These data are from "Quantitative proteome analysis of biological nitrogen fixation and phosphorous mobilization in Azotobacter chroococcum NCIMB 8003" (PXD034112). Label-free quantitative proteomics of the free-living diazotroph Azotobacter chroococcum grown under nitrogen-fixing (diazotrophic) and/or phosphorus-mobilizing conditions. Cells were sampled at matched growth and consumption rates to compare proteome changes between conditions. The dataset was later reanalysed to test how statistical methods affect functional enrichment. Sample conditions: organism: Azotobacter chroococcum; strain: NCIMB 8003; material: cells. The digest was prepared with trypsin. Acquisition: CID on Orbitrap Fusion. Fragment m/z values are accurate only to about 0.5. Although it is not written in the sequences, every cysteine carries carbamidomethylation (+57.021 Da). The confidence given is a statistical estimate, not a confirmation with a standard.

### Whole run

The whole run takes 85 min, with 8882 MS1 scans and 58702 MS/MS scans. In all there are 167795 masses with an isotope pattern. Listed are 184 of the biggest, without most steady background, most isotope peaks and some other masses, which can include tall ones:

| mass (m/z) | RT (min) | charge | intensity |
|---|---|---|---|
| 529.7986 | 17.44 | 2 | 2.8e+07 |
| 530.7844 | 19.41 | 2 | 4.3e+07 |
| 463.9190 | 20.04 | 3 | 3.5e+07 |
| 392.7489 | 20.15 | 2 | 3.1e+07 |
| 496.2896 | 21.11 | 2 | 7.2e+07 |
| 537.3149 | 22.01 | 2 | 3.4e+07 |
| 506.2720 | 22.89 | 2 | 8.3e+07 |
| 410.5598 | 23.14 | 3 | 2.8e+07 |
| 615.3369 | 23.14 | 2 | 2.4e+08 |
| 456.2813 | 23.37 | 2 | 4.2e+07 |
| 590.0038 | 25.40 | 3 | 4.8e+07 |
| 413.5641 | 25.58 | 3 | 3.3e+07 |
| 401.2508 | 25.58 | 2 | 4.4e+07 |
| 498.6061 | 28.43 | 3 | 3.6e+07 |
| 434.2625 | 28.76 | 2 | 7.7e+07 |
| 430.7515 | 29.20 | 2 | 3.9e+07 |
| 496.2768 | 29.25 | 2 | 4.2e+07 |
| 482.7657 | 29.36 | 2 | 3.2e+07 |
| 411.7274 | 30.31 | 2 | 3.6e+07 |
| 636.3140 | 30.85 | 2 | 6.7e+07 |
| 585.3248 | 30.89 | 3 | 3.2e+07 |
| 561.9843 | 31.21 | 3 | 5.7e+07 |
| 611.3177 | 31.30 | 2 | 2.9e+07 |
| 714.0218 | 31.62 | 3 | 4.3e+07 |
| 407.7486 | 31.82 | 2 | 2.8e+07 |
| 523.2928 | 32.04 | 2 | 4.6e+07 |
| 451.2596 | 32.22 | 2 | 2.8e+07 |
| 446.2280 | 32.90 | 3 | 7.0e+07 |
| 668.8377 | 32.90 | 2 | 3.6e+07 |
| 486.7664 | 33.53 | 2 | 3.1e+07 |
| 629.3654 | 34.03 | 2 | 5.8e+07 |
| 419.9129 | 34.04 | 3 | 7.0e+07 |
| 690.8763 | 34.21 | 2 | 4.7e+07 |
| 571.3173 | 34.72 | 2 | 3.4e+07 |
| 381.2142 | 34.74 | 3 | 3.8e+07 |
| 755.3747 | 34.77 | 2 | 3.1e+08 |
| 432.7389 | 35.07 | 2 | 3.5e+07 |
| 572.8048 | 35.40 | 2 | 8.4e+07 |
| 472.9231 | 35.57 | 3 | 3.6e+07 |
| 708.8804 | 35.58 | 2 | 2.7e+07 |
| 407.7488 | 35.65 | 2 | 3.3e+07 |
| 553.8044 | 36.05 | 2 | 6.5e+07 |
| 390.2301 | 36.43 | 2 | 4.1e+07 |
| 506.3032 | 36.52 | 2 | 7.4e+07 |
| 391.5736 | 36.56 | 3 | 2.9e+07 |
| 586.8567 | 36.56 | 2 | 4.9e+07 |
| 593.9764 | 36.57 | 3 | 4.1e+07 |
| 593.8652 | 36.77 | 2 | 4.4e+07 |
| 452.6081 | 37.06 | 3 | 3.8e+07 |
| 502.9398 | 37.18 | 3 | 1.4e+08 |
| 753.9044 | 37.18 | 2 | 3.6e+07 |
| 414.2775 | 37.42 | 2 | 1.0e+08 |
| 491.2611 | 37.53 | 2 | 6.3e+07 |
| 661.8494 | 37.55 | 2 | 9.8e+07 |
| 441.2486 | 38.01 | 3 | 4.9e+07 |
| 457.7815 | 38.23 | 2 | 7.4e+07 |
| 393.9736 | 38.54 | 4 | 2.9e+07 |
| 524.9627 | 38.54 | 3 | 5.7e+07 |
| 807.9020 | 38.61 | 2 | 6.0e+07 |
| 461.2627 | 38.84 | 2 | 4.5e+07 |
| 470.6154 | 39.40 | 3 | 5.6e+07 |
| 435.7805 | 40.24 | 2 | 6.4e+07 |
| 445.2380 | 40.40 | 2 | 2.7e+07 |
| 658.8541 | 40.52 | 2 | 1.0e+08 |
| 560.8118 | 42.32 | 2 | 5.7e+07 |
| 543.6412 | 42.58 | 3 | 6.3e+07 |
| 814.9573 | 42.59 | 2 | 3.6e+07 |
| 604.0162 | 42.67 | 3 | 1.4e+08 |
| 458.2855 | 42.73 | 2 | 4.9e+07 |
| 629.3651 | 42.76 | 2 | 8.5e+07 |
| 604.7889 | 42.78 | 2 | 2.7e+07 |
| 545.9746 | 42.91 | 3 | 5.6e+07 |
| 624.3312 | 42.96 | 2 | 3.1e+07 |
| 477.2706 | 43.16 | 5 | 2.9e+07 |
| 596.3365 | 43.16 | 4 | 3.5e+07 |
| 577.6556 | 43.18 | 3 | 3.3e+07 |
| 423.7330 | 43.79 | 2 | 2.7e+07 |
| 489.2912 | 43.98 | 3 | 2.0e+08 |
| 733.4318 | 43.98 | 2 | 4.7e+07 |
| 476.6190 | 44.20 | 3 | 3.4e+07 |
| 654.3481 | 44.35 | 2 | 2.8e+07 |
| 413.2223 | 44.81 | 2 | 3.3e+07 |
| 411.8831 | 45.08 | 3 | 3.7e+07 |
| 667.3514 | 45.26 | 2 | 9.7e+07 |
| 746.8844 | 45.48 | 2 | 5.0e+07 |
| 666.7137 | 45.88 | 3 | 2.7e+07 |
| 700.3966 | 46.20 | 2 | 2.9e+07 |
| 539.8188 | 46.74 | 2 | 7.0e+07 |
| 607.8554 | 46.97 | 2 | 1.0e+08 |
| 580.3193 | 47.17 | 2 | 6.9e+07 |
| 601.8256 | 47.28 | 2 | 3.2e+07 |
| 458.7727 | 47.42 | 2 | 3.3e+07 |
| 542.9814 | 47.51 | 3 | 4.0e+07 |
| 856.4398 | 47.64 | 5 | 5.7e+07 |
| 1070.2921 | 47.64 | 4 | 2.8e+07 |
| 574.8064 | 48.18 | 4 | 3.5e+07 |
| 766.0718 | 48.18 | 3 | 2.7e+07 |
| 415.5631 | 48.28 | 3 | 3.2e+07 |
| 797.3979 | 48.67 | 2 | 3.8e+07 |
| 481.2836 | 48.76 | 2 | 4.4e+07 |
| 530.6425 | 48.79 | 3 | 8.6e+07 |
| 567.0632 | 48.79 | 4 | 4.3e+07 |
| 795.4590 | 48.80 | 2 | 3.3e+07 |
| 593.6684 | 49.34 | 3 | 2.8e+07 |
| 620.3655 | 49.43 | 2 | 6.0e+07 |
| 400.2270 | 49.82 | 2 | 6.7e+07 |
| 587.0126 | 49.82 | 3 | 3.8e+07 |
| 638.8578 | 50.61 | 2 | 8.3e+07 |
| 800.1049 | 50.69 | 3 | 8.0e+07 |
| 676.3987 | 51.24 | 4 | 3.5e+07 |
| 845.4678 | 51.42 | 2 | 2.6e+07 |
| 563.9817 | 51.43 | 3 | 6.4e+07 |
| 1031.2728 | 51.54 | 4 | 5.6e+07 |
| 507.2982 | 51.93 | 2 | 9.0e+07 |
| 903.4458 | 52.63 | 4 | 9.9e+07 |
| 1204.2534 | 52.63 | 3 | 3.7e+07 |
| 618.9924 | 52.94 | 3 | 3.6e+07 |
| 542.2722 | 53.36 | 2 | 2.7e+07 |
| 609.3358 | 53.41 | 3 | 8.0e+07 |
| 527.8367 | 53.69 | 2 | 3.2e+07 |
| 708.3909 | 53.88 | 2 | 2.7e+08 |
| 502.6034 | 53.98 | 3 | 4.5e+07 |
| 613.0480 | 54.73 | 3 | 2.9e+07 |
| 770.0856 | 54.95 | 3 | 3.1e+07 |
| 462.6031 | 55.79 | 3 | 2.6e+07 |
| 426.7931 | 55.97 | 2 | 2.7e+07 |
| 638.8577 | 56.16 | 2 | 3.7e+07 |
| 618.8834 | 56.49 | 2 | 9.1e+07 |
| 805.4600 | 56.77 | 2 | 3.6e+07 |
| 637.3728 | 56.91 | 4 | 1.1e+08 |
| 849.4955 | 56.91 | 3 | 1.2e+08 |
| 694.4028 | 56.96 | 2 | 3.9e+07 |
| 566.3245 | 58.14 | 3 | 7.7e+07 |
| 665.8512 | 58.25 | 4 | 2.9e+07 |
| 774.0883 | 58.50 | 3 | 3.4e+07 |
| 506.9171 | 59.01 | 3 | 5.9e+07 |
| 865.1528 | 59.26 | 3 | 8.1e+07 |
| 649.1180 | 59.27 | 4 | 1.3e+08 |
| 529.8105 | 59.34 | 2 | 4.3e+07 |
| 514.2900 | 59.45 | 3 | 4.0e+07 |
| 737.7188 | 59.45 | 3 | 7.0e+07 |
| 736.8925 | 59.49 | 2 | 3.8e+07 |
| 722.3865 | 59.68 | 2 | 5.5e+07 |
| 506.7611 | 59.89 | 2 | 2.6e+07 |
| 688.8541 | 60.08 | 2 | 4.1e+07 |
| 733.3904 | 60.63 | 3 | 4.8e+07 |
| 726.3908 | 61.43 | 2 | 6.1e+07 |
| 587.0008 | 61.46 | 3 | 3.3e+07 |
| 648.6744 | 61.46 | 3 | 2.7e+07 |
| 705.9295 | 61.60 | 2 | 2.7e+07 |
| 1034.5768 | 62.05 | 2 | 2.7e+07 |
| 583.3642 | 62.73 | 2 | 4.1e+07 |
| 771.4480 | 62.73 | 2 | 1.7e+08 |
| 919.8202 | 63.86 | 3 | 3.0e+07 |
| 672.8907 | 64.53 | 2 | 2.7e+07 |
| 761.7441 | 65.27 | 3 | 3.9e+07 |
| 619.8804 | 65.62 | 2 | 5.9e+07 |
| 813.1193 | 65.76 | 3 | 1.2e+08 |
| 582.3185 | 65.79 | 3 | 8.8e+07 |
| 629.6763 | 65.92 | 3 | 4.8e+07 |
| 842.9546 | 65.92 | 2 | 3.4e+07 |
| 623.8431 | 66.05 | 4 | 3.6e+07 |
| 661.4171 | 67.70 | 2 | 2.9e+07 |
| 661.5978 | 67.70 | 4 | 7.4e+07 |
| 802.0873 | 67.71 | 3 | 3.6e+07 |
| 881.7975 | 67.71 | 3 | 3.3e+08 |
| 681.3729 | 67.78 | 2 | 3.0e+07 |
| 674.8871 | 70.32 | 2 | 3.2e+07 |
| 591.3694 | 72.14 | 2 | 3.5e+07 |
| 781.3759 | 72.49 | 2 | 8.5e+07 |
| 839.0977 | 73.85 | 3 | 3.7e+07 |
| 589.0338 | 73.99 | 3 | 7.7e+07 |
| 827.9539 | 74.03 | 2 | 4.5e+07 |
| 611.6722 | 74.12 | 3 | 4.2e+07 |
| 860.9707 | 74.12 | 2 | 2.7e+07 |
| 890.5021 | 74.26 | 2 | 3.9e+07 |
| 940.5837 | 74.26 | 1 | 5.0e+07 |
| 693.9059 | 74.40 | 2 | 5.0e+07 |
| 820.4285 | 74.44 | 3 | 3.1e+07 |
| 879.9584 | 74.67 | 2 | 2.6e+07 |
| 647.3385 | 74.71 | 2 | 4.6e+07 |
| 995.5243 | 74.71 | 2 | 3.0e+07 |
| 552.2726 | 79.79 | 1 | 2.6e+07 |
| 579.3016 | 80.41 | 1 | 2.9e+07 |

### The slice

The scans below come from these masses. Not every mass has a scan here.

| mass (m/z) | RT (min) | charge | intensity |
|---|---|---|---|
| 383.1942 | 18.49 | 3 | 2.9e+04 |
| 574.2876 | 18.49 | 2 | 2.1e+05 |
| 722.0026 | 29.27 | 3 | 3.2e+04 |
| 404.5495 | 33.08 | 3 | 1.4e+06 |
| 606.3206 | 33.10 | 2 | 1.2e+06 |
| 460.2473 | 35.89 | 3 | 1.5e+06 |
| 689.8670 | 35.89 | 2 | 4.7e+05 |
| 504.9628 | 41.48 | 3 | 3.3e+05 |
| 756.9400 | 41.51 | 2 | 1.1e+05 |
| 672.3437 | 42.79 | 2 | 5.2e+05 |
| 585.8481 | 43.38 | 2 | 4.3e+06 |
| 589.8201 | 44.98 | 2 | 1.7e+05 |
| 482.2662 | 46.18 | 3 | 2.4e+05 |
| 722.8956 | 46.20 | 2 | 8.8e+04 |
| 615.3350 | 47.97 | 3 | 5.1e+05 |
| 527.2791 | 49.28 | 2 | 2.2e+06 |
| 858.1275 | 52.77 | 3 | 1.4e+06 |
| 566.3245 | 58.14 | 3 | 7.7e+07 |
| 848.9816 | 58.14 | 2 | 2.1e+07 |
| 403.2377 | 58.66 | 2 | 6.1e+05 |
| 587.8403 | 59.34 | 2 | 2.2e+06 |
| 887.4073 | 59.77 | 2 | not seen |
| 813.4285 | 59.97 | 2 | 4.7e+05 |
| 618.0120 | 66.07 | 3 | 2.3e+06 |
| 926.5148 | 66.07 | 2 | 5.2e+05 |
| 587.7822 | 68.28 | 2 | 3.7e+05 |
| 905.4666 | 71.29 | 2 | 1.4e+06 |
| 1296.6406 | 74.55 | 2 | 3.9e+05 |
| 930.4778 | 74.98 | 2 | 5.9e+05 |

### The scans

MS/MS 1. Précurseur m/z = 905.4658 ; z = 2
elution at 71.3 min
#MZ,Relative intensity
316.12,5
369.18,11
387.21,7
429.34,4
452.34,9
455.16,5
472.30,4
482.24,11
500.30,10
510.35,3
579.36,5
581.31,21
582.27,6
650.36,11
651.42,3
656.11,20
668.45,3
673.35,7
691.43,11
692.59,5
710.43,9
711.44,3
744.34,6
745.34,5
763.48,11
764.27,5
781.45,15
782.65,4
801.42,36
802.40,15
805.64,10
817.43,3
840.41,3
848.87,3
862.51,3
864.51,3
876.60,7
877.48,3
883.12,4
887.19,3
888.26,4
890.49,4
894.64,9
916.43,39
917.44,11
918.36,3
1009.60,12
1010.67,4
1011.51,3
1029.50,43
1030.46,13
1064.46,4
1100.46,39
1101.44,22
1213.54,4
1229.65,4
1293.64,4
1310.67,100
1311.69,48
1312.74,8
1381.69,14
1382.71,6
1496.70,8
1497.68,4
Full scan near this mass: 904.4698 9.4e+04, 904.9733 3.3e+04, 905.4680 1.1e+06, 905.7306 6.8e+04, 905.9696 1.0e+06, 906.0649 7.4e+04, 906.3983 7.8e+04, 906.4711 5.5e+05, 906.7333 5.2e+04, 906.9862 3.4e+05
Candidate: ISLDAPIALDGYEYNR
Confidence: 0.99
Alternatives: none close
Annotation: 452.34 (y3), 581.31 (y4), 744.34 (y5), 801.42 (y6), 916.43 (y7), 1029.50 (y8), 1100.46 (y9), 1213.54 (y10), 1310.67 (y11), 656.11 (y11^2+), 1381.69 (y12), 691.43 (y12^2+), 1496.70 (y13), 805.64 (y14^2+), 848.87 (y15^2+), 429.34 (b4), 500.30 (b5), 710.43 (b7), 781.45 (b8), 894.64 (b9), 1009.60 (b10), 1229.65 (b12), 1293.64 (y11-NH3), 482.24 (b5-H2O), 579.36 (b6-H2O), 763.48 (b8-H2O), 876.60 (b9-H2O), 472.30 (a5), 582.27 (y4 13C), 711.44 (b7 13C), 782.65 (b8 13C), 802.40 (y6 13C), 877.48 (b9-H2O 13C), 917.44 (y7 13C), 1010.67 (b10 13C), 1030.46 (y8 13C), 1101.44 (y9 13C), 1311.69 (y11 13C), 1382.71 (y12 13C), 1497.68 (y13 13C)

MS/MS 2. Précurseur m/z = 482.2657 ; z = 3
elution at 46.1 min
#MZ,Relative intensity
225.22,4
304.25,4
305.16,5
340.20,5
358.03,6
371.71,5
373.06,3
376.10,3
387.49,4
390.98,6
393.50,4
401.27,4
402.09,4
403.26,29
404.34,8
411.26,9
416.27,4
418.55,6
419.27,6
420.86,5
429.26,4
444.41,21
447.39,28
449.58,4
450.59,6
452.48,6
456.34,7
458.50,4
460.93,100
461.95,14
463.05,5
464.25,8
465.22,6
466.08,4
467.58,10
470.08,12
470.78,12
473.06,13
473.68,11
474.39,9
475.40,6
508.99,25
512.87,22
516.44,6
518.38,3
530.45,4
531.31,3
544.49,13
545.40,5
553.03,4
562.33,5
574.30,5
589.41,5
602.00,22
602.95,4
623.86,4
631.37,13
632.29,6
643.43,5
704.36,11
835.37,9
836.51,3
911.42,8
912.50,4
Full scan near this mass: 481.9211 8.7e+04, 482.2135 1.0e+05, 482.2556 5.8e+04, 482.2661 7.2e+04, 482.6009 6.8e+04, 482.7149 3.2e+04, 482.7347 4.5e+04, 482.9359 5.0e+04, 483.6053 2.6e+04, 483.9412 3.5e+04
Candidate: ELDAETAKAIVER
Confidence: 0.99
Alternatives: none close
Annotation: 304.25 (y2), 403.26 (y3), 516.44 (y4), 444.41 (y8^2+), 508.99 (y9^2+), 544.49 (y10^2+), 602.00 (y11^2+), 429.26 (b4), 340.20 (b3-H2O), 411.26 (b4-H2O), 911.42 (b9-H2O), 512.87 (b10-H2O^2+), 404.34 (y3 13C), 912.50 (b9-H2O 13C)

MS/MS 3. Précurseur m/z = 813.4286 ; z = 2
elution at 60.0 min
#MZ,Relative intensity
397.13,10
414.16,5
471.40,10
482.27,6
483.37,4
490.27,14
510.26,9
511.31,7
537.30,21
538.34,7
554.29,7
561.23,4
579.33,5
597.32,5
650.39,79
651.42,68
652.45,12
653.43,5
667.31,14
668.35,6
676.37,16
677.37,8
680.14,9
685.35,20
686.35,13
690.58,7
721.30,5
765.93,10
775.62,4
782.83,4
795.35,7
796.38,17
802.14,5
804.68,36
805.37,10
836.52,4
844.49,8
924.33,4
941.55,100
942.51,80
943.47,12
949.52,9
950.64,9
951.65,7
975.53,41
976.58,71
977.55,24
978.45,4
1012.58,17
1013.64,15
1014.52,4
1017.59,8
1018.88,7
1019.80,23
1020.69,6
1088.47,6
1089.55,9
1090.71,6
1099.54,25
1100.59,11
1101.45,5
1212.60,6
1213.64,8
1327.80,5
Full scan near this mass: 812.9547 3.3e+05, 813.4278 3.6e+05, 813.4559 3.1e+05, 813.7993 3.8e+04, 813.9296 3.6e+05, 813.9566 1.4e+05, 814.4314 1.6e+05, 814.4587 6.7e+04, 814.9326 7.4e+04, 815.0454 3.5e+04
Candidate: QGIDLSAPPGAEPAFR
Confidence: 0.98
Alternatives: none close
Annotation: 490.27 (y4), 844.49 (y8), 941.55 (y9), 471.40 (y9^2+), 1012.58 (y10), 1099.54 (y11), 1212.60 (y12), 1327.80 (y13), 414.16 (b4), 685.35 (b7), 397.13 (b4-NH3), 510.26 (b5-NH3), 597.32 (b6-NH3), 667.31 (b7-H2O), 804.68 (prec-H2O^2+), 805.37 (prec-NH3^2+), 1100.59 (y11 13C)

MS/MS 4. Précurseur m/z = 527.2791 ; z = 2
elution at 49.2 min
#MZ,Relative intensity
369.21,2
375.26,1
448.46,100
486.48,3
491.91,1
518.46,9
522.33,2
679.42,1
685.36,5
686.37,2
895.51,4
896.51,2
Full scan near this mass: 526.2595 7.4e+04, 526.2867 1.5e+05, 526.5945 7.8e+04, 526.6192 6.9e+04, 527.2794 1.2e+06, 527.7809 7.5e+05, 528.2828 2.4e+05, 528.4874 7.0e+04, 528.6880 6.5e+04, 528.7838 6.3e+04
Candidate: ASPLYFAER
Confidence: 0.99
Alternatives: none close
Annotation: 375.26 (y3), 522.33 (y4), 685.36 (y5), 895.51 (y7), 448.46 (y7^2+), 369.21 (b4), 679.42 (b6), 518.46 (prec-H2O^2+), 686.37 (y5 13C), 896.51 (y7 13C)

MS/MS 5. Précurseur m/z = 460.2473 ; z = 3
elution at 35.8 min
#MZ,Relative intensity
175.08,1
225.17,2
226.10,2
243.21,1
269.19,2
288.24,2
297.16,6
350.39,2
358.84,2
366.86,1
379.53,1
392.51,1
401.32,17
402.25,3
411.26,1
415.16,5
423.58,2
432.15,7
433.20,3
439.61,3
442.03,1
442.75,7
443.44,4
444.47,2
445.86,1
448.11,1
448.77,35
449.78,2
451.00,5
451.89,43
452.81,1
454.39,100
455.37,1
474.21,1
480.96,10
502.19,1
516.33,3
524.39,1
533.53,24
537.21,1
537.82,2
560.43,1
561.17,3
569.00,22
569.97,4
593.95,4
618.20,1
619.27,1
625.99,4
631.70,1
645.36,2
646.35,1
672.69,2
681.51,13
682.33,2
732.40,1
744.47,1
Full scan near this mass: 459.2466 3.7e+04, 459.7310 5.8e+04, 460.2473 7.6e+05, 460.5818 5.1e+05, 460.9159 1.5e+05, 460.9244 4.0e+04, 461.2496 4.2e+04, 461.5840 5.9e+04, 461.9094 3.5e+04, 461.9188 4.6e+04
Candidate: QNAYTREDLLR
Confidence: 0.99
Alternatives: none close
Annotation: 288.24 (y2), 401.32 (y3), 516.33 (y4), 645.36 (y5), 451.89 (y7^2+), 533.53 (y8^2+), 569.00 (y9^2+), 625.99 (y10^2+), 432.15 (b7^2+), 225.17 (b2-H2O), 226.10 (b2-NH3), 297.16 (b3-NH3), 480.96 (b8-H2O^2+), 454.39 (prec-H2O^3+), 402.25 (y3 13C), 646.35 (y5 13C)

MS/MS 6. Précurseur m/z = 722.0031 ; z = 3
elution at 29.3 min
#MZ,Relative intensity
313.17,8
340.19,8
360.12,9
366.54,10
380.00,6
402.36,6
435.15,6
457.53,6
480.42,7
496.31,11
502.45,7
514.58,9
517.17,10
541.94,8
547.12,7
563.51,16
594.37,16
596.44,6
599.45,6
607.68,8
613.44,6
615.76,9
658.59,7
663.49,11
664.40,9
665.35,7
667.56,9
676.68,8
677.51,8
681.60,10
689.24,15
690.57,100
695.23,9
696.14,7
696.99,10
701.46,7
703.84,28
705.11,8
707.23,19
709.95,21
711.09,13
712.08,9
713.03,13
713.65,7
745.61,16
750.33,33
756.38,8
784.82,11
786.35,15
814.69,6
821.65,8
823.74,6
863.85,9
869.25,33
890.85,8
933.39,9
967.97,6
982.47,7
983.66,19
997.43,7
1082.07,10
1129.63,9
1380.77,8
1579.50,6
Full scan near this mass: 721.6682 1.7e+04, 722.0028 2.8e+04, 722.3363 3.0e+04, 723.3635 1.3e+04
Candidate: no reliable match

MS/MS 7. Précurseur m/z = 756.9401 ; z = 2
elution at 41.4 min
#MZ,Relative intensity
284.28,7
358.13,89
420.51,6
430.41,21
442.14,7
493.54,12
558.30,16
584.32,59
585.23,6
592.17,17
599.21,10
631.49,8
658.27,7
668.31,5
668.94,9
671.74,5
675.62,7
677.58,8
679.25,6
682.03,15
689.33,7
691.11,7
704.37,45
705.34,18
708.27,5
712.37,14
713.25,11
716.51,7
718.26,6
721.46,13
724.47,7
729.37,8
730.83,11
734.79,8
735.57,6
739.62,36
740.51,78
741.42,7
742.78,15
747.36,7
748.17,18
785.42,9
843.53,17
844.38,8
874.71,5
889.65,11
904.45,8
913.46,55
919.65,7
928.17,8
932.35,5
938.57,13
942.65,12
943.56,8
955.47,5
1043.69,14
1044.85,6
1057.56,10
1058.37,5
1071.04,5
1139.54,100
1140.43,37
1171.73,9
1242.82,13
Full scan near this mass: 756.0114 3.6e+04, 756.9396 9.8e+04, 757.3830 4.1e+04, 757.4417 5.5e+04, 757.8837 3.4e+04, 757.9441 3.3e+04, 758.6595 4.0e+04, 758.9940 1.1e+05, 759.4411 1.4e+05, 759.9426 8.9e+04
Candidate: AAQAQTVATLKPWK
Confidence: 0.99
Alternatives: none close
Annotation: 430.41 (y3), 558.30 (y4), 843.53 (y7), 942.65 (y8), 1043.69 (y9), 1171.73 (y10), 1242.82 (y11), 721.46 (y13^2+), 741.42 (b8), 955.47 (b10), 724.47 (b8-NH3), 938.57 (b10-NH3), 748.17 (prec-H2O^2+), 844.38 (y7 13C), 943.56 (y8 13C), 1044.85 (y9 13C)

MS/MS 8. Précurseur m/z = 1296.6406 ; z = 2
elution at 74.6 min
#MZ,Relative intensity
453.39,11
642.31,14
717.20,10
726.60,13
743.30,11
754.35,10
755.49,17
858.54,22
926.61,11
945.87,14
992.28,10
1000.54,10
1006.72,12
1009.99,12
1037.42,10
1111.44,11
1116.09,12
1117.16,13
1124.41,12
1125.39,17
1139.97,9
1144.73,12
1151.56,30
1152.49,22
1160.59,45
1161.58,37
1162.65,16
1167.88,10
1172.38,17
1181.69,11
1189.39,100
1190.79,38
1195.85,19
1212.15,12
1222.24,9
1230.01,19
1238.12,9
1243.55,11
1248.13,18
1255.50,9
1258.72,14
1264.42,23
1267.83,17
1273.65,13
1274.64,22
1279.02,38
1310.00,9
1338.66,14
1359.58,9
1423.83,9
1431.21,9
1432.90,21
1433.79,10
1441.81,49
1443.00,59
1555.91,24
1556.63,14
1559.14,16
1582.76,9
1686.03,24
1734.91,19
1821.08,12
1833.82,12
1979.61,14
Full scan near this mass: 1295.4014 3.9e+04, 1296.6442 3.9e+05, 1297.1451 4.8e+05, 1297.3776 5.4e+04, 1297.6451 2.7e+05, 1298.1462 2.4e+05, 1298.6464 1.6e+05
Candidate: AIQDGEFFD(me)NPAICAAVDQAVAAGK
Confidence: 0.30
Alternatives: AIQDGE(me)FFDNPAICAAVDQAVAAGK (0.05)
The site of the modification is ambiguous.
Annotation (first sequence): 858.54 (y9), 1000.54 (y11), 1160.59 (y12), 1273.65 (y13), 1441.81 (y15), 1555.91 (y16), 1037.42 (b9), 1151.56 (b10), 1432.90 (b13), 1734.91 (b16), 1833.82 (b17), 1423.83 (y15-H2O), 743.30 (b7-H2O), 1152.49 (b10 13C), 1161.58 (y12 13C), 1433.79 (b13 13C)

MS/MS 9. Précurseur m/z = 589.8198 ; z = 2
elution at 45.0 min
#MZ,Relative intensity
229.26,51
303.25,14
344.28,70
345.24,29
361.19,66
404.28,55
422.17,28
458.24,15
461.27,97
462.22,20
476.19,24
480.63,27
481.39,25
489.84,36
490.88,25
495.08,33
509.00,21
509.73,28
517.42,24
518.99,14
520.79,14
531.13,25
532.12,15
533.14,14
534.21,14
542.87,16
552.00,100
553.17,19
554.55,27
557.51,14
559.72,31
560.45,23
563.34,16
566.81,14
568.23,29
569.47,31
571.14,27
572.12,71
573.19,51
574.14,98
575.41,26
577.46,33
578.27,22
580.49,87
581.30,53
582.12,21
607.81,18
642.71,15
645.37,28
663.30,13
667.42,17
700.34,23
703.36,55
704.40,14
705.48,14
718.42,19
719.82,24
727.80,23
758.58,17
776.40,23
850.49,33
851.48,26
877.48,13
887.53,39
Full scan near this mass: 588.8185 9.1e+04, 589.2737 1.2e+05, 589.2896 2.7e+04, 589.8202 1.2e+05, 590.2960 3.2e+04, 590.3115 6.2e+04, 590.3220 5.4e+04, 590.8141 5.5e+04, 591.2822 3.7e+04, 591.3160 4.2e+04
Candidate: LSQFELGQTR
Confidence: 0.99
Alternatives: none close
Annotation: 404.28 (y3), 461.27 (y4), 703.36 (y6), 850.49 (y7), 489.84 (y8^2+), 476.19 (b4), 718.42 (b6), 458.24 (b4-H2O), 700.34 (b6-H2O), 580.49 (prec-H2O^2+), 462.22 (y4 13C), 704.40 (y6 13C)

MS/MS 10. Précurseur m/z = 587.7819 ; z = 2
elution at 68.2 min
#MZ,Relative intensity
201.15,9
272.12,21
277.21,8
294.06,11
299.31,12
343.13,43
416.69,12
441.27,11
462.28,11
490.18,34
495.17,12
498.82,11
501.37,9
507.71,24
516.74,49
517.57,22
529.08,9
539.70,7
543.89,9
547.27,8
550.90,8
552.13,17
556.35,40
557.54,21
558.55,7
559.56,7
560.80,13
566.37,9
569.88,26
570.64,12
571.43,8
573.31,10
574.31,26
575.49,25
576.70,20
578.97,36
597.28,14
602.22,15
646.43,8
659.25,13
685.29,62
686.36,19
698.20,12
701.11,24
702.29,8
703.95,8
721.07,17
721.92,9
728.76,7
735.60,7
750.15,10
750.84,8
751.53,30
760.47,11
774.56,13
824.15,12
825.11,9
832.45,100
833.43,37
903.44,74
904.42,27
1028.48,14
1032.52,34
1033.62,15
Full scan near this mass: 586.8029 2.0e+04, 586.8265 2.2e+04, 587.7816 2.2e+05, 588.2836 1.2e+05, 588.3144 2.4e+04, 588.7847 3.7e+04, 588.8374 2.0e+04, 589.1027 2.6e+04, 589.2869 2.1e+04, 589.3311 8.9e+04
Candidate: AAEAFEDFFK
Confidence: 0.99
Alternatives: none close
Annotation: 294.06 (y2), 441.27 (y3), 556.35 (y4), 685.29 (y5), 832.45 (y6), 416.69 (y6^2+), 903.44 (y7), 1032.52 (y8), 516.74 (y8^2+), 272.12 (b3), 343.13 (b4), 490.18 (b5), 1028.48 (b9), 277.21 (y2-NH3), 462.28 (a5), 578.97 (prec-H2O^2+), 686.36 (y5 13C), 833.43 (y6 13C), 904.42 (y7 13C), 1033.62 (y8 13C)

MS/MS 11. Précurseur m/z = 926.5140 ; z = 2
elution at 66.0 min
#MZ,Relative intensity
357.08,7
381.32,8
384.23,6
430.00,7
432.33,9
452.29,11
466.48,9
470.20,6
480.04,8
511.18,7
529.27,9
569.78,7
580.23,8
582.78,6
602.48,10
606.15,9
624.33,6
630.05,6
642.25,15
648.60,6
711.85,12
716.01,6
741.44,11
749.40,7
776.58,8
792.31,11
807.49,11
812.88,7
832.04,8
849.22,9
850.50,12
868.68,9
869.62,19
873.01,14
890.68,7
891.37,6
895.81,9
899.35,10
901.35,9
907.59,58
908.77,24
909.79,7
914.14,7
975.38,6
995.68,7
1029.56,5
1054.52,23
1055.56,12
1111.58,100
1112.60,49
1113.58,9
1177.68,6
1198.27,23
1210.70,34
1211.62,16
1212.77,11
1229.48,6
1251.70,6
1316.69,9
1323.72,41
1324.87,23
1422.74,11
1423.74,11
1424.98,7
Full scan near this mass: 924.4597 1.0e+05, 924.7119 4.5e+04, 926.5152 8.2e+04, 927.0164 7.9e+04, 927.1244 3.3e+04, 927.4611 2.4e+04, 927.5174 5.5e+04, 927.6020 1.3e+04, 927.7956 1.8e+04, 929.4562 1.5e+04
Candidate: AGDSVVLVGFGTFAVKER
Confidence: 0.99
Alternatives: none close
Annotation: 432.33 (y3), 602.48 (y5), 749.40 (y6), 850.50 (y7), 907.59 (y8), 1054.52 (y9), 1111.58 (y10), 1210.70 (y11), 606.15 (y11^2+), 1323.72 (y12), 1422.74 (y13), 711.85 (y13^2+), 529.27 (b6), 642.25 (b7), 741.44 (b8), 511.18 (b6-H2O), 624.33 (b7-H2O), 908.77 (y8 13C), 1055.56 (y9 13C), 1112.60 (y10 13C), 1211.62 (y11 13C), 1324.87 (y12 13C), 1423.74 (y13 13C)

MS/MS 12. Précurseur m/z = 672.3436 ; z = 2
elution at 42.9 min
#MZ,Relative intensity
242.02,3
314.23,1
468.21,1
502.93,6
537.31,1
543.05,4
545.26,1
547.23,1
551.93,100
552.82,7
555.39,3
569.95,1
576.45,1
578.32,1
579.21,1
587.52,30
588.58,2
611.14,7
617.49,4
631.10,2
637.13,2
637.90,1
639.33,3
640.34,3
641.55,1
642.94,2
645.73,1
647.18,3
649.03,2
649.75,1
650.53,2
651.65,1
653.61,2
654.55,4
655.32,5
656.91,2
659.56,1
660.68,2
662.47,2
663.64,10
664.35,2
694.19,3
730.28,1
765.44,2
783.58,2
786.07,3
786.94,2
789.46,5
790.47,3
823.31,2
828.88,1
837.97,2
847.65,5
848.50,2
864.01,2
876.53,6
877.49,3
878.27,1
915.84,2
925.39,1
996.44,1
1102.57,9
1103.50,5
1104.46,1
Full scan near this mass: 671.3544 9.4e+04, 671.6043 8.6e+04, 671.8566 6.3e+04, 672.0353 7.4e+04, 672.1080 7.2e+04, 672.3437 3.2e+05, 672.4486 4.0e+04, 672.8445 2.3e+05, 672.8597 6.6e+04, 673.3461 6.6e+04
Candidate: GIAPESPLCAGGSK
Confidence: 0.99
Alternatives: none close
Annotation: 789.46 (y8), 876.53 (y9), 1102.57 (y11), 551.93 (y11^2+), 587.52 (y12^2+), 242.02 (b3), 555.39 (b6), 663.64 (prec-H2O^2+), 790.47 (y8 13C), 877.49 (y9 13C), 1103.50 (y11 13C)

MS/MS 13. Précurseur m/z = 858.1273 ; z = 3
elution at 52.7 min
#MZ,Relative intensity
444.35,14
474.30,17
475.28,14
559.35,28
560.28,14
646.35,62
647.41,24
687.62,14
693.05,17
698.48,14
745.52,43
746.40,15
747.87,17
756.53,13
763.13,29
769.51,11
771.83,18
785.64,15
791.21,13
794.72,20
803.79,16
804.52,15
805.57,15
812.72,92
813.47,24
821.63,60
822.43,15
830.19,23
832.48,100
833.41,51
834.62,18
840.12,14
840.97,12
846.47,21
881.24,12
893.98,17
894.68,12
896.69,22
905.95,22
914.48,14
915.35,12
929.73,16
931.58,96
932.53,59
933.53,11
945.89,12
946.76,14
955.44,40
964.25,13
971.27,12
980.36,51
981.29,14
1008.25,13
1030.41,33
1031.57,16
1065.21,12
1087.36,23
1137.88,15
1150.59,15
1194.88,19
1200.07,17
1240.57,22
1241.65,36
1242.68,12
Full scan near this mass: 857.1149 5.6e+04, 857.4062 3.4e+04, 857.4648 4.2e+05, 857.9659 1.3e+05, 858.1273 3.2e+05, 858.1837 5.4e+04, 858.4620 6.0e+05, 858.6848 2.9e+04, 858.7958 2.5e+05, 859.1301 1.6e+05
Candidate: IANTDVTAQARNEGTVVSVSDGIVR
Confidence: 0.99
Alternatives: none close
Annotation: 444.35 (y4), 559.35 (y5), 646.35 (y6), 745.52 (y7), 832.48 (y8), 931.58 (y9), 794.72 (y15^2+), 830.19 (y16^2+), 893.98 (y17^2+), 929.73 (y18^2+), 980.36 (y19^2+), 1087.36 (y21^2+), 1137.88 (y22^2+), 1194.88 (y23^2+), 693.05 (b13^2+), 771.83 (b15^2+), 821.63 (b16^2+), 964.25 (b19^2+), 1065.21 (b21^2+), 914.48 (b9 or b18^2+), 560.28 (y5 13C), 647.41 (y6 13C), 746.40 (y7 13C), 833.41 (y8 13C), 932.53 (y9 13C)

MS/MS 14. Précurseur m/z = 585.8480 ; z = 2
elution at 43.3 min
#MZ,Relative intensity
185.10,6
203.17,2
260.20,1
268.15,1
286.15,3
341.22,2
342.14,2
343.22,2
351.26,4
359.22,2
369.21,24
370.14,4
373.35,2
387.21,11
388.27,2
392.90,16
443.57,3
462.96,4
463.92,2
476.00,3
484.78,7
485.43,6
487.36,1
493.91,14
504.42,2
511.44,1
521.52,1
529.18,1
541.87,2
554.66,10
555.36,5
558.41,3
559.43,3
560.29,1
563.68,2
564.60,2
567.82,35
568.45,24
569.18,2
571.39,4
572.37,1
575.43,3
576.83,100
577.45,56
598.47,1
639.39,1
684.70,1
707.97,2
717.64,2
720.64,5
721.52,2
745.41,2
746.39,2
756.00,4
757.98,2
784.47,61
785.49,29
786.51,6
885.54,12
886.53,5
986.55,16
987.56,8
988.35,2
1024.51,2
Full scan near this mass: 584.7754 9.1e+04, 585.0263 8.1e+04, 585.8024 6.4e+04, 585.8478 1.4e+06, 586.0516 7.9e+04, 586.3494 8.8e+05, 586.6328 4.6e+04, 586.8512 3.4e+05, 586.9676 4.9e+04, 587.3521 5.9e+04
Candidate: LATTPEANIIK
Confidence: 0.99
Alternatives: none close
Annotation: 260.20 (y2), 487.36 (y4), 558.41 (y5), 784.47 (y7), 392.90 (y7^2+), 885.54 (y8), 986.55 (y9), 493.91 (y9^2+), 185.10 (b2), 286.15 (b3), 387.21 (b4), 484.78 (y9-H2O^2+), 369.21 (b4-H2O), 576.83 (prec-H2O^2+), 370.14 (b4-H2O 13C), 388.27 (b4 13C), 785.49 (y7 13C), 886.53 (y8 13C), 987.56 (y9 13C)

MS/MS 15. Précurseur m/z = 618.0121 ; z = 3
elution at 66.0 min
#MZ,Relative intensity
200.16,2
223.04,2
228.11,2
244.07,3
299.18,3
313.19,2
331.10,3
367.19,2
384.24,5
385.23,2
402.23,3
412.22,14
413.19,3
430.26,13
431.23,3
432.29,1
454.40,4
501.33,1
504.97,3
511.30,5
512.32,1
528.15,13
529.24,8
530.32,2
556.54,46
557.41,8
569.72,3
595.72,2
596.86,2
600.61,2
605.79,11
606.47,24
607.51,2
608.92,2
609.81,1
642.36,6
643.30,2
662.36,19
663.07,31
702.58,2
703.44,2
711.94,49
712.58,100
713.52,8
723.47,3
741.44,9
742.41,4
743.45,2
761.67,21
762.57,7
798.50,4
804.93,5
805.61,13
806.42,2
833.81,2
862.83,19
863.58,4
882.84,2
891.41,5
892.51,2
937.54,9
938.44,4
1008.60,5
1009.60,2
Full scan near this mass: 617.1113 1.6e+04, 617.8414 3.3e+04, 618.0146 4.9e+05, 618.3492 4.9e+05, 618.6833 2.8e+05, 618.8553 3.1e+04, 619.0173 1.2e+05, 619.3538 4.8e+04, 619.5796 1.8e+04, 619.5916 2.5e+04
Same neutral mass as scan 11, at another charge and at about the same time. Recurring here: scan 11's b7, b8, y11^2+ and y13^2+.
Candidate: AGDSVVLVGFGTFAVKER
Confidence: 0.99
Alternatives: none close
Annotation: 454.40 (y8^2+), 528.15 (y9^2+), 556.54 (y10^2+), 605.79 (y11^2+), 662.36 (y12^2+), 711.94 (y13^2+), 761.67 (y14^2+), 804.93 (y15^2+), 862.83 (y16^2+), 244.07 (b3), 331.10 (b4), 430.26 (b5), 642.36 (b7), 741.44 (b8), 798.50 (b9), 412.22 (b5-H2O), 511.30 (b6-H2O), 723.47 (b8-H2O), 413.19 (b5-H2O 13C), 431.23 (b5 13C), 512.32 (b6-H2O 13C), 643.30 (b7 13C), 742.41 (b8 13C)

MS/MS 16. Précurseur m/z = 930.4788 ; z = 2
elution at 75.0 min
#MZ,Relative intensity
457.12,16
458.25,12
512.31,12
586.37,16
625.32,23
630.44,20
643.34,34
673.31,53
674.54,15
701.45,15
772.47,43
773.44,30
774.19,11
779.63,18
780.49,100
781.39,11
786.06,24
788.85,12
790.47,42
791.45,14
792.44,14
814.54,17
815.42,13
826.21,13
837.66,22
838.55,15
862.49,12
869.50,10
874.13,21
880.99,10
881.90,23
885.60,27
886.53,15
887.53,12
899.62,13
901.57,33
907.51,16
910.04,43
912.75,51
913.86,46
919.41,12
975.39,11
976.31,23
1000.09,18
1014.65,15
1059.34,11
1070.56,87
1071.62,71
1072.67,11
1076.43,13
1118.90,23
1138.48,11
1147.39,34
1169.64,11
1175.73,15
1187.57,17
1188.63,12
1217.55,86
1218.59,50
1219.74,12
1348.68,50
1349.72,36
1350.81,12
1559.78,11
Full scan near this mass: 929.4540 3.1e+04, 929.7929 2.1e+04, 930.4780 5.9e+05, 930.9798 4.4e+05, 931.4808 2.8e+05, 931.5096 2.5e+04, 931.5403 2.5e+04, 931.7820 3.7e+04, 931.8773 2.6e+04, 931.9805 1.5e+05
Candidate: VSDPIMFGQIVSEFYK
Confidence: 0.99
Alternatives: none close
Annotation: 457.12 (y3), 586.37 (y4), 673.31 (y5), 772.47 (y6), 885.60 (y7), 1070.56 (y9), 1217.55 (y10), 1348.68 (y11), 837.66 (y14^2+), 880.99 (y15^2+), 512.31 (b5), 643.34 (b6), 790.47 (b7), 975.39 (b9), 1187.57 (b11), 625.32 (b6-H2O), 1169.64 (b11-H2O), 791.45 (b7 13C), 886.53 (y7 13C), 1071.62 (y9 13C), 1188.63 (b11 13C), 1218.59 (y10 13C), 1349.72 (y11 13C)

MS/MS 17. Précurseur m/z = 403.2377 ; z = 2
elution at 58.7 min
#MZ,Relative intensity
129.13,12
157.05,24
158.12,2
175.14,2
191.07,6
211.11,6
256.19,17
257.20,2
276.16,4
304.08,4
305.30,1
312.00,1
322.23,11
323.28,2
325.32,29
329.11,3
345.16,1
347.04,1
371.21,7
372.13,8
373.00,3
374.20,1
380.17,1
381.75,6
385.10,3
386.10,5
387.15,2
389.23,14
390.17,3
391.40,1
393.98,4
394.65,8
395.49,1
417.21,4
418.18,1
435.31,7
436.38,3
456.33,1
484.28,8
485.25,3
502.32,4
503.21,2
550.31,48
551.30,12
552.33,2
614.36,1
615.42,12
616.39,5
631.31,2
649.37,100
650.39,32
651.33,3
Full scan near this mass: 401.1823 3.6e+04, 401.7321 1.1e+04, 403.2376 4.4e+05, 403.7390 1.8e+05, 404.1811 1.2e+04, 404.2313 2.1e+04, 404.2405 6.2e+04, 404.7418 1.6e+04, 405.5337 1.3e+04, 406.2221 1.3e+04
Candidate: GVVDLFR
Confidence: 0.99
Alternatives: none close
Annotation: 175.14 (y1), 322.23 (y2), 435.31 (y3), 550.31 (y4), 649.37 (y5), 325.32 (y5^2+), 157.05 (b2), 256.19 (b3), 371.21 (b4), 484.28 (b5), 417.21 (y3-H2O), 129.13 (a2), 418.18 (y3-H2O 13C), 436.38 (y3 13C), 485.25 (b5 13C), 551.30 (y4 13C), 650.39 (y5 13C)

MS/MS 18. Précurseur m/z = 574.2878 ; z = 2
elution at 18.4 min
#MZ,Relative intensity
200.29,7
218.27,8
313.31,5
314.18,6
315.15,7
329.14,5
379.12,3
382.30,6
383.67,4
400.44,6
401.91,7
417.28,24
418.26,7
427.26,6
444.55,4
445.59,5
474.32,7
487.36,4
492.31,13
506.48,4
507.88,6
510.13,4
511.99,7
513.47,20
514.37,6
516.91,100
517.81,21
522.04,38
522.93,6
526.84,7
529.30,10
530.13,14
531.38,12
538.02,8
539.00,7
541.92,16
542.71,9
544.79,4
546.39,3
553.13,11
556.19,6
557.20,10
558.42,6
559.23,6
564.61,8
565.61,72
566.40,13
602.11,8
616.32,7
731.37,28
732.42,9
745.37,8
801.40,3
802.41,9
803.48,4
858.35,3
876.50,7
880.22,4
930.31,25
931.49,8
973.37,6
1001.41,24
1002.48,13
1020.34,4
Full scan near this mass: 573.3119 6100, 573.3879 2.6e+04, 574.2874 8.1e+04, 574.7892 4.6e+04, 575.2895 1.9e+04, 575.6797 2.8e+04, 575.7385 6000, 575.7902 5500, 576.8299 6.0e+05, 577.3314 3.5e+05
Candidate: DRMQAEAQAK
Confidence: 0.99
Alternatives: none close
Annotation: 218.27 (y2), 417.28 (y4), 546.39 (y5), 745.37 (y7), 876.50 (y8), 516.91 (y9^2+), 531.38 (b4), 731.37 (b6), 802.41 (b7), 930.31 (b8), 1001.41 (b9), 329.14 (y3-NH3), 529.30 (y5-NH3), 565.61 (prec-H2O^2+), 418.26 (y4 13C), 732.42 (b6 13C), 803.48 (b7 13C), 931.49 (b8 13C), 1002.48 (b9 13C)

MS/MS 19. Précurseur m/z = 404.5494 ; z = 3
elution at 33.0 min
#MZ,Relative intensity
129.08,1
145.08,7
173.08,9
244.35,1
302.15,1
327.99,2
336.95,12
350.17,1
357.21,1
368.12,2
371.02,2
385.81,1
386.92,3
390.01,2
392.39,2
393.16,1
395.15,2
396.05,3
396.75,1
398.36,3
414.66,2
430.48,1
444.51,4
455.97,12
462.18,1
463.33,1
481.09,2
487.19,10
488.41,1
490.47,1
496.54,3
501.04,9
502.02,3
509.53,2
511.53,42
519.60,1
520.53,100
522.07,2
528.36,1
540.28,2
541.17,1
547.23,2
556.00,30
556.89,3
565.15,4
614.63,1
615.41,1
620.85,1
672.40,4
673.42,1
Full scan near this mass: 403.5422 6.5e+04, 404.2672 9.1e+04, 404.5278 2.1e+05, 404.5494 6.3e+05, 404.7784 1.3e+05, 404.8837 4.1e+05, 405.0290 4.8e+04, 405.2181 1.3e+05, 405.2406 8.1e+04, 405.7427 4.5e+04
Candidate: TAETHPLTWR
Confidence: 0.98
Alternatives: none close
Annotation: 672.40 (y5), 336.95 (y5^2+), 455.97 (y7^2+), 520.53 (y8^2+), 556.00 (y9^2+), 371.02 (y9^3+), 173.08 (b2), 540.28 (b5), 511.53 (y8-H2O^2+), 145.08 (a2), 541.17 (b5 13C), 673.42 (y5 13C)

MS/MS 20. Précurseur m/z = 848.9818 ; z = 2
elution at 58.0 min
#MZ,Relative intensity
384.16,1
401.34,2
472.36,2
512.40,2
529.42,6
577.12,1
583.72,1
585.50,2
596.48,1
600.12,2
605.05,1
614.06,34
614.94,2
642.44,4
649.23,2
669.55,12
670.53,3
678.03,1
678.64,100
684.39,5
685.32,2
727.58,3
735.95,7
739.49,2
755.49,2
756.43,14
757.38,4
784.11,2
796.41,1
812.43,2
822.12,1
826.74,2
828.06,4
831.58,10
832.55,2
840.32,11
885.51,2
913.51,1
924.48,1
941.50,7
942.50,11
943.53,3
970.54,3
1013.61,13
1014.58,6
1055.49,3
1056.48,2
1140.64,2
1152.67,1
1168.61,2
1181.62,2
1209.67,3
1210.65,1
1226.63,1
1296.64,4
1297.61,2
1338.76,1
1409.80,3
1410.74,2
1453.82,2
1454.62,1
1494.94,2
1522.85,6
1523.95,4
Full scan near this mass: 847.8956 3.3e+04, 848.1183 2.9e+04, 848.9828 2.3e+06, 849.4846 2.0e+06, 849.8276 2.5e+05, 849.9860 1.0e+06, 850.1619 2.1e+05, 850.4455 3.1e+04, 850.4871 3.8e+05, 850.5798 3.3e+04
Candidate: LLDEGRAGENIGALLR
Confidence: 0.99
Alternatives: none close
Annotation: 401.34 (y3), 472.36 (y4), 529.42 (y5), 642.44 (y6), 756.43 (y7), 942.50 (y9), 1013.61 (y10), 614.06 (y12^2+), 678.64 (y13^2+), 735.95 (y14^2+), 684.39 (b6), 755.49 (b7), 812.43 (b8), 941.50 (b9), 1055.49 (b10), 1168.61 (b11), 1296.64 (b13), 1409.80 (b14), 1522.85 (b15), 739.49 (y7-NH3), 1209.67 (y12-NH3), 669.55 (y13-H2O^2+), 840.32 (prec-H2O^2+), 685.32 (b6 13C), 757.38 (y7 13C), 943.53 (y9 13C), 1014.58 (y10 13C), 1056.48 (b10 13C), 1210.65 (y12-NH3 13C), 1297.61 (b13 13C), 1410.74 (b14 13C), 1523.95 (b15 13C)

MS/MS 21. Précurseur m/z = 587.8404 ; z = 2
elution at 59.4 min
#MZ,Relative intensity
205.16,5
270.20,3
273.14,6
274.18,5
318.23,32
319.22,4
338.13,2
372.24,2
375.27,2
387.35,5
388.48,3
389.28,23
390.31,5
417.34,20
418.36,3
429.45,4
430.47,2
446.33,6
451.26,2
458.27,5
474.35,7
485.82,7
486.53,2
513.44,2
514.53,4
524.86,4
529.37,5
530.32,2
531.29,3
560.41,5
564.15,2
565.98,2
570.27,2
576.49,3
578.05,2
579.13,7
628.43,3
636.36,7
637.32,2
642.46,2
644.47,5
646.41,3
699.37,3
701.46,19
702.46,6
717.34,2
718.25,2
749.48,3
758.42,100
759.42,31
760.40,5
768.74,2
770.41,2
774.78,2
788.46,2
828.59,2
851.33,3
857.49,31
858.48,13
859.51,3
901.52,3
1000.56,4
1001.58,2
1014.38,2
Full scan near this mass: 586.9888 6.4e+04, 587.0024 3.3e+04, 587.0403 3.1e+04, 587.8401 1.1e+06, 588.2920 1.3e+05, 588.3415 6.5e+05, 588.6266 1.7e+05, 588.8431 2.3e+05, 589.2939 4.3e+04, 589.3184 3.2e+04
Candidate: FGLVGGDAALVR
Confidence: 0.99
Alternatives: none close
Annotation: 387.35 (y3), 458.27 (y4), 529.37 (y5), 644.47 (y6), 701.46 (y7), 758.42 (y8), 857.49 (y9), 485.82 (y10^2+), 205.16 (b2), 318.23 (b3), 417.34 (b4), 474.35 (b5), 531.29 (b6), 646.41 (b7), 788.46 (b9), 901.52 (b10), 1000.56 (b11), 628.43 (b7-H2O), 699.37 (b8-H2O), 389.28 (a4), 446.33 (a5), 418.36 (b4 13C), 530.32 (y5 13C), 702.46 (y7 13C), 759.42 (y8 13C), 858.48 (y9 13C), 1001.58 (b11 13C)

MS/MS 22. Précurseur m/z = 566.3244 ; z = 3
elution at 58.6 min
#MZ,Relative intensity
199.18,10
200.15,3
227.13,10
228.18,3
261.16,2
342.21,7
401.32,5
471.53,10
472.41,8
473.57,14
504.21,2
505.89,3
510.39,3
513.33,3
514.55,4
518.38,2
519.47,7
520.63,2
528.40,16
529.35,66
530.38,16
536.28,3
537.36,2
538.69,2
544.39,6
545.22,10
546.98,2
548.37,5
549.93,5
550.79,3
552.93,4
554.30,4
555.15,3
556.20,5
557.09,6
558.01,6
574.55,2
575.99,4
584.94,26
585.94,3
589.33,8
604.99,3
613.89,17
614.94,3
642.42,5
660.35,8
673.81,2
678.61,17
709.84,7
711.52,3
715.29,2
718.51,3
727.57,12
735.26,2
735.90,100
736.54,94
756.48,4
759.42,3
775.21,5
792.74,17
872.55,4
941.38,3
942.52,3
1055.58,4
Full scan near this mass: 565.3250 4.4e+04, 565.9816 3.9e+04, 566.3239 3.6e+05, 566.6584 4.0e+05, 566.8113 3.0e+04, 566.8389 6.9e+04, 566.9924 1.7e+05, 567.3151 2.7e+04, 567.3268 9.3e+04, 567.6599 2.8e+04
Same neutral mass as scan 20, at another charge. Shared peaks include that scan's b9, b10, y3, y5, y6, y7, y13^2+ and y14^2+.
Candidate: LLDEGRAGENIGALLR
Confidence: 0.99
Alternatives: none close
Annotation: 401.32 (y3), 529.35 (y5), 642.42 (y6), 756.48 (y7), 678.61 (y13^2+), 735.90 (y14^2+), 792.74 (y15^2+), 227.13 (b2), 342.21 (b3), 941.38 (b9), 1055.58 (b10), 584.94 (b11^2+), 199.18 (a2), 528.40 (b10^2+ or b5), 530.38 (y5 13C)

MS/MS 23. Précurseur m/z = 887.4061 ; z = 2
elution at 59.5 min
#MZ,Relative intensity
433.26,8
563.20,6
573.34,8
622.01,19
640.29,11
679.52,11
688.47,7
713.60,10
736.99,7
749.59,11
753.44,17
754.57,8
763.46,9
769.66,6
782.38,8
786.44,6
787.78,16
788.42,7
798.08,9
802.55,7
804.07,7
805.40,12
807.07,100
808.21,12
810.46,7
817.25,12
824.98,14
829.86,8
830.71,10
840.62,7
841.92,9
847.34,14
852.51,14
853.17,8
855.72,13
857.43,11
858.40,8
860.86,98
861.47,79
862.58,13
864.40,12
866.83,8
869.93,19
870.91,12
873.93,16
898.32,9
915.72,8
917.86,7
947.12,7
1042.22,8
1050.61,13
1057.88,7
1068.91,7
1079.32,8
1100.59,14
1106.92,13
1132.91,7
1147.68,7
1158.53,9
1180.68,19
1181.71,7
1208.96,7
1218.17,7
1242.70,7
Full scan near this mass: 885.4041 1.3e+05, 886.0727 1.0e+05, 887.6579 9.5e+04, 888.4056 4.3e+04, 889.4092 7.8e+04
Candidate: no reliable match

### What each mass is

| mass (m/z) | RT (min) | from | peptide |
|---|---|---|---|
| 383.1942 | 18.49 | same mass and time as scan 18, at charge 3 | DRMQAEAQAK |
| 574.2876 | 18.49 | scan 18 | DRMQAEAQAK |
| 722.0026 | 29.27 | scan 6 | unassigned |
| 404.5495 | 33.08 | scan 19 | TAETHPLTWR |
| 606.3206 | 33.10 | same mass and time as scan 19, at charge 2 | TAETHPLTWR |
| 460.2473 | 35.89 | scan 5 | QNAYTREDLLR |
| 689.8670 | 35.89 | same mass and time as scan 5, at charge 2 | QNAYTREDLLR |
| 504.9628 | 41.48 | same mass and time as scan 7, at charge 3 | AAQAQTVATLKPWK |
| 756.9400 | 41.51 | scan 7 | AAQAQTVATLKPWK |
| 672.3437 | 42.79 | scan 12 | GIAPESPLCAGGSK |
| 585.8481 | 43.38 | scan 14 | LATTPEANIIK |
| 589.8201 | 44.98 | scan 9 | LSQFELGQTR |
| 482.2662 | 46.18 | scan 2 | ELDAETAKAIVER |
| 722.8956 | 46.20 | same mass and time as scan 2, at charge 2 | ELDAETAKAIVER |
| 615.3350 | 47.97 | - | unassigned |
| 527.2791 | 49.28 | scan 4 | ASPLYFAER |
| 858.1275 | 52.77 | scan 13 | IANTDVTAQARNEGTVVSVSDGIVR |
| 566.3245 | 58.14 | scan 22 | LLDEGRAGENIGALLR |
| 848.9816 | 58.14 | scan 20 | LLDEGRAGENIGALLR |
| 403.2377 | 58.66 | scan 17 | GVVDLFR |
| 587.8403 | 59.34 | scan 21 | FGLVGGDAALVR |
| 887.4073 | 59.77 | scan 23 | unassigned |
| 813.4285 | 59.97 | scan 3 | QGIDLSAPPGAEPAFR |
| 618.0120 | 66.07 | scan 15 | AGDSVVLVGFGTFAVKER |
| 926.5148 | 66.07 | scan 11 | AGDSVVLVGFGTFAVKER |
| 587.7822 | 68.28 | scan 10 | AAEAFEDFFK |
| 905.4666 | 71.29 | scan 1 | ISLDAPIALDGYEYNR |
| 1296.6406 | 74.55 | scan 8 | AIQDGEFFD(me)NPAICAAVDQAVAAGK (only a guess) |
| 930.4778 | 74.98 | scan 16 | VSDPIMFGQIVSEFYK |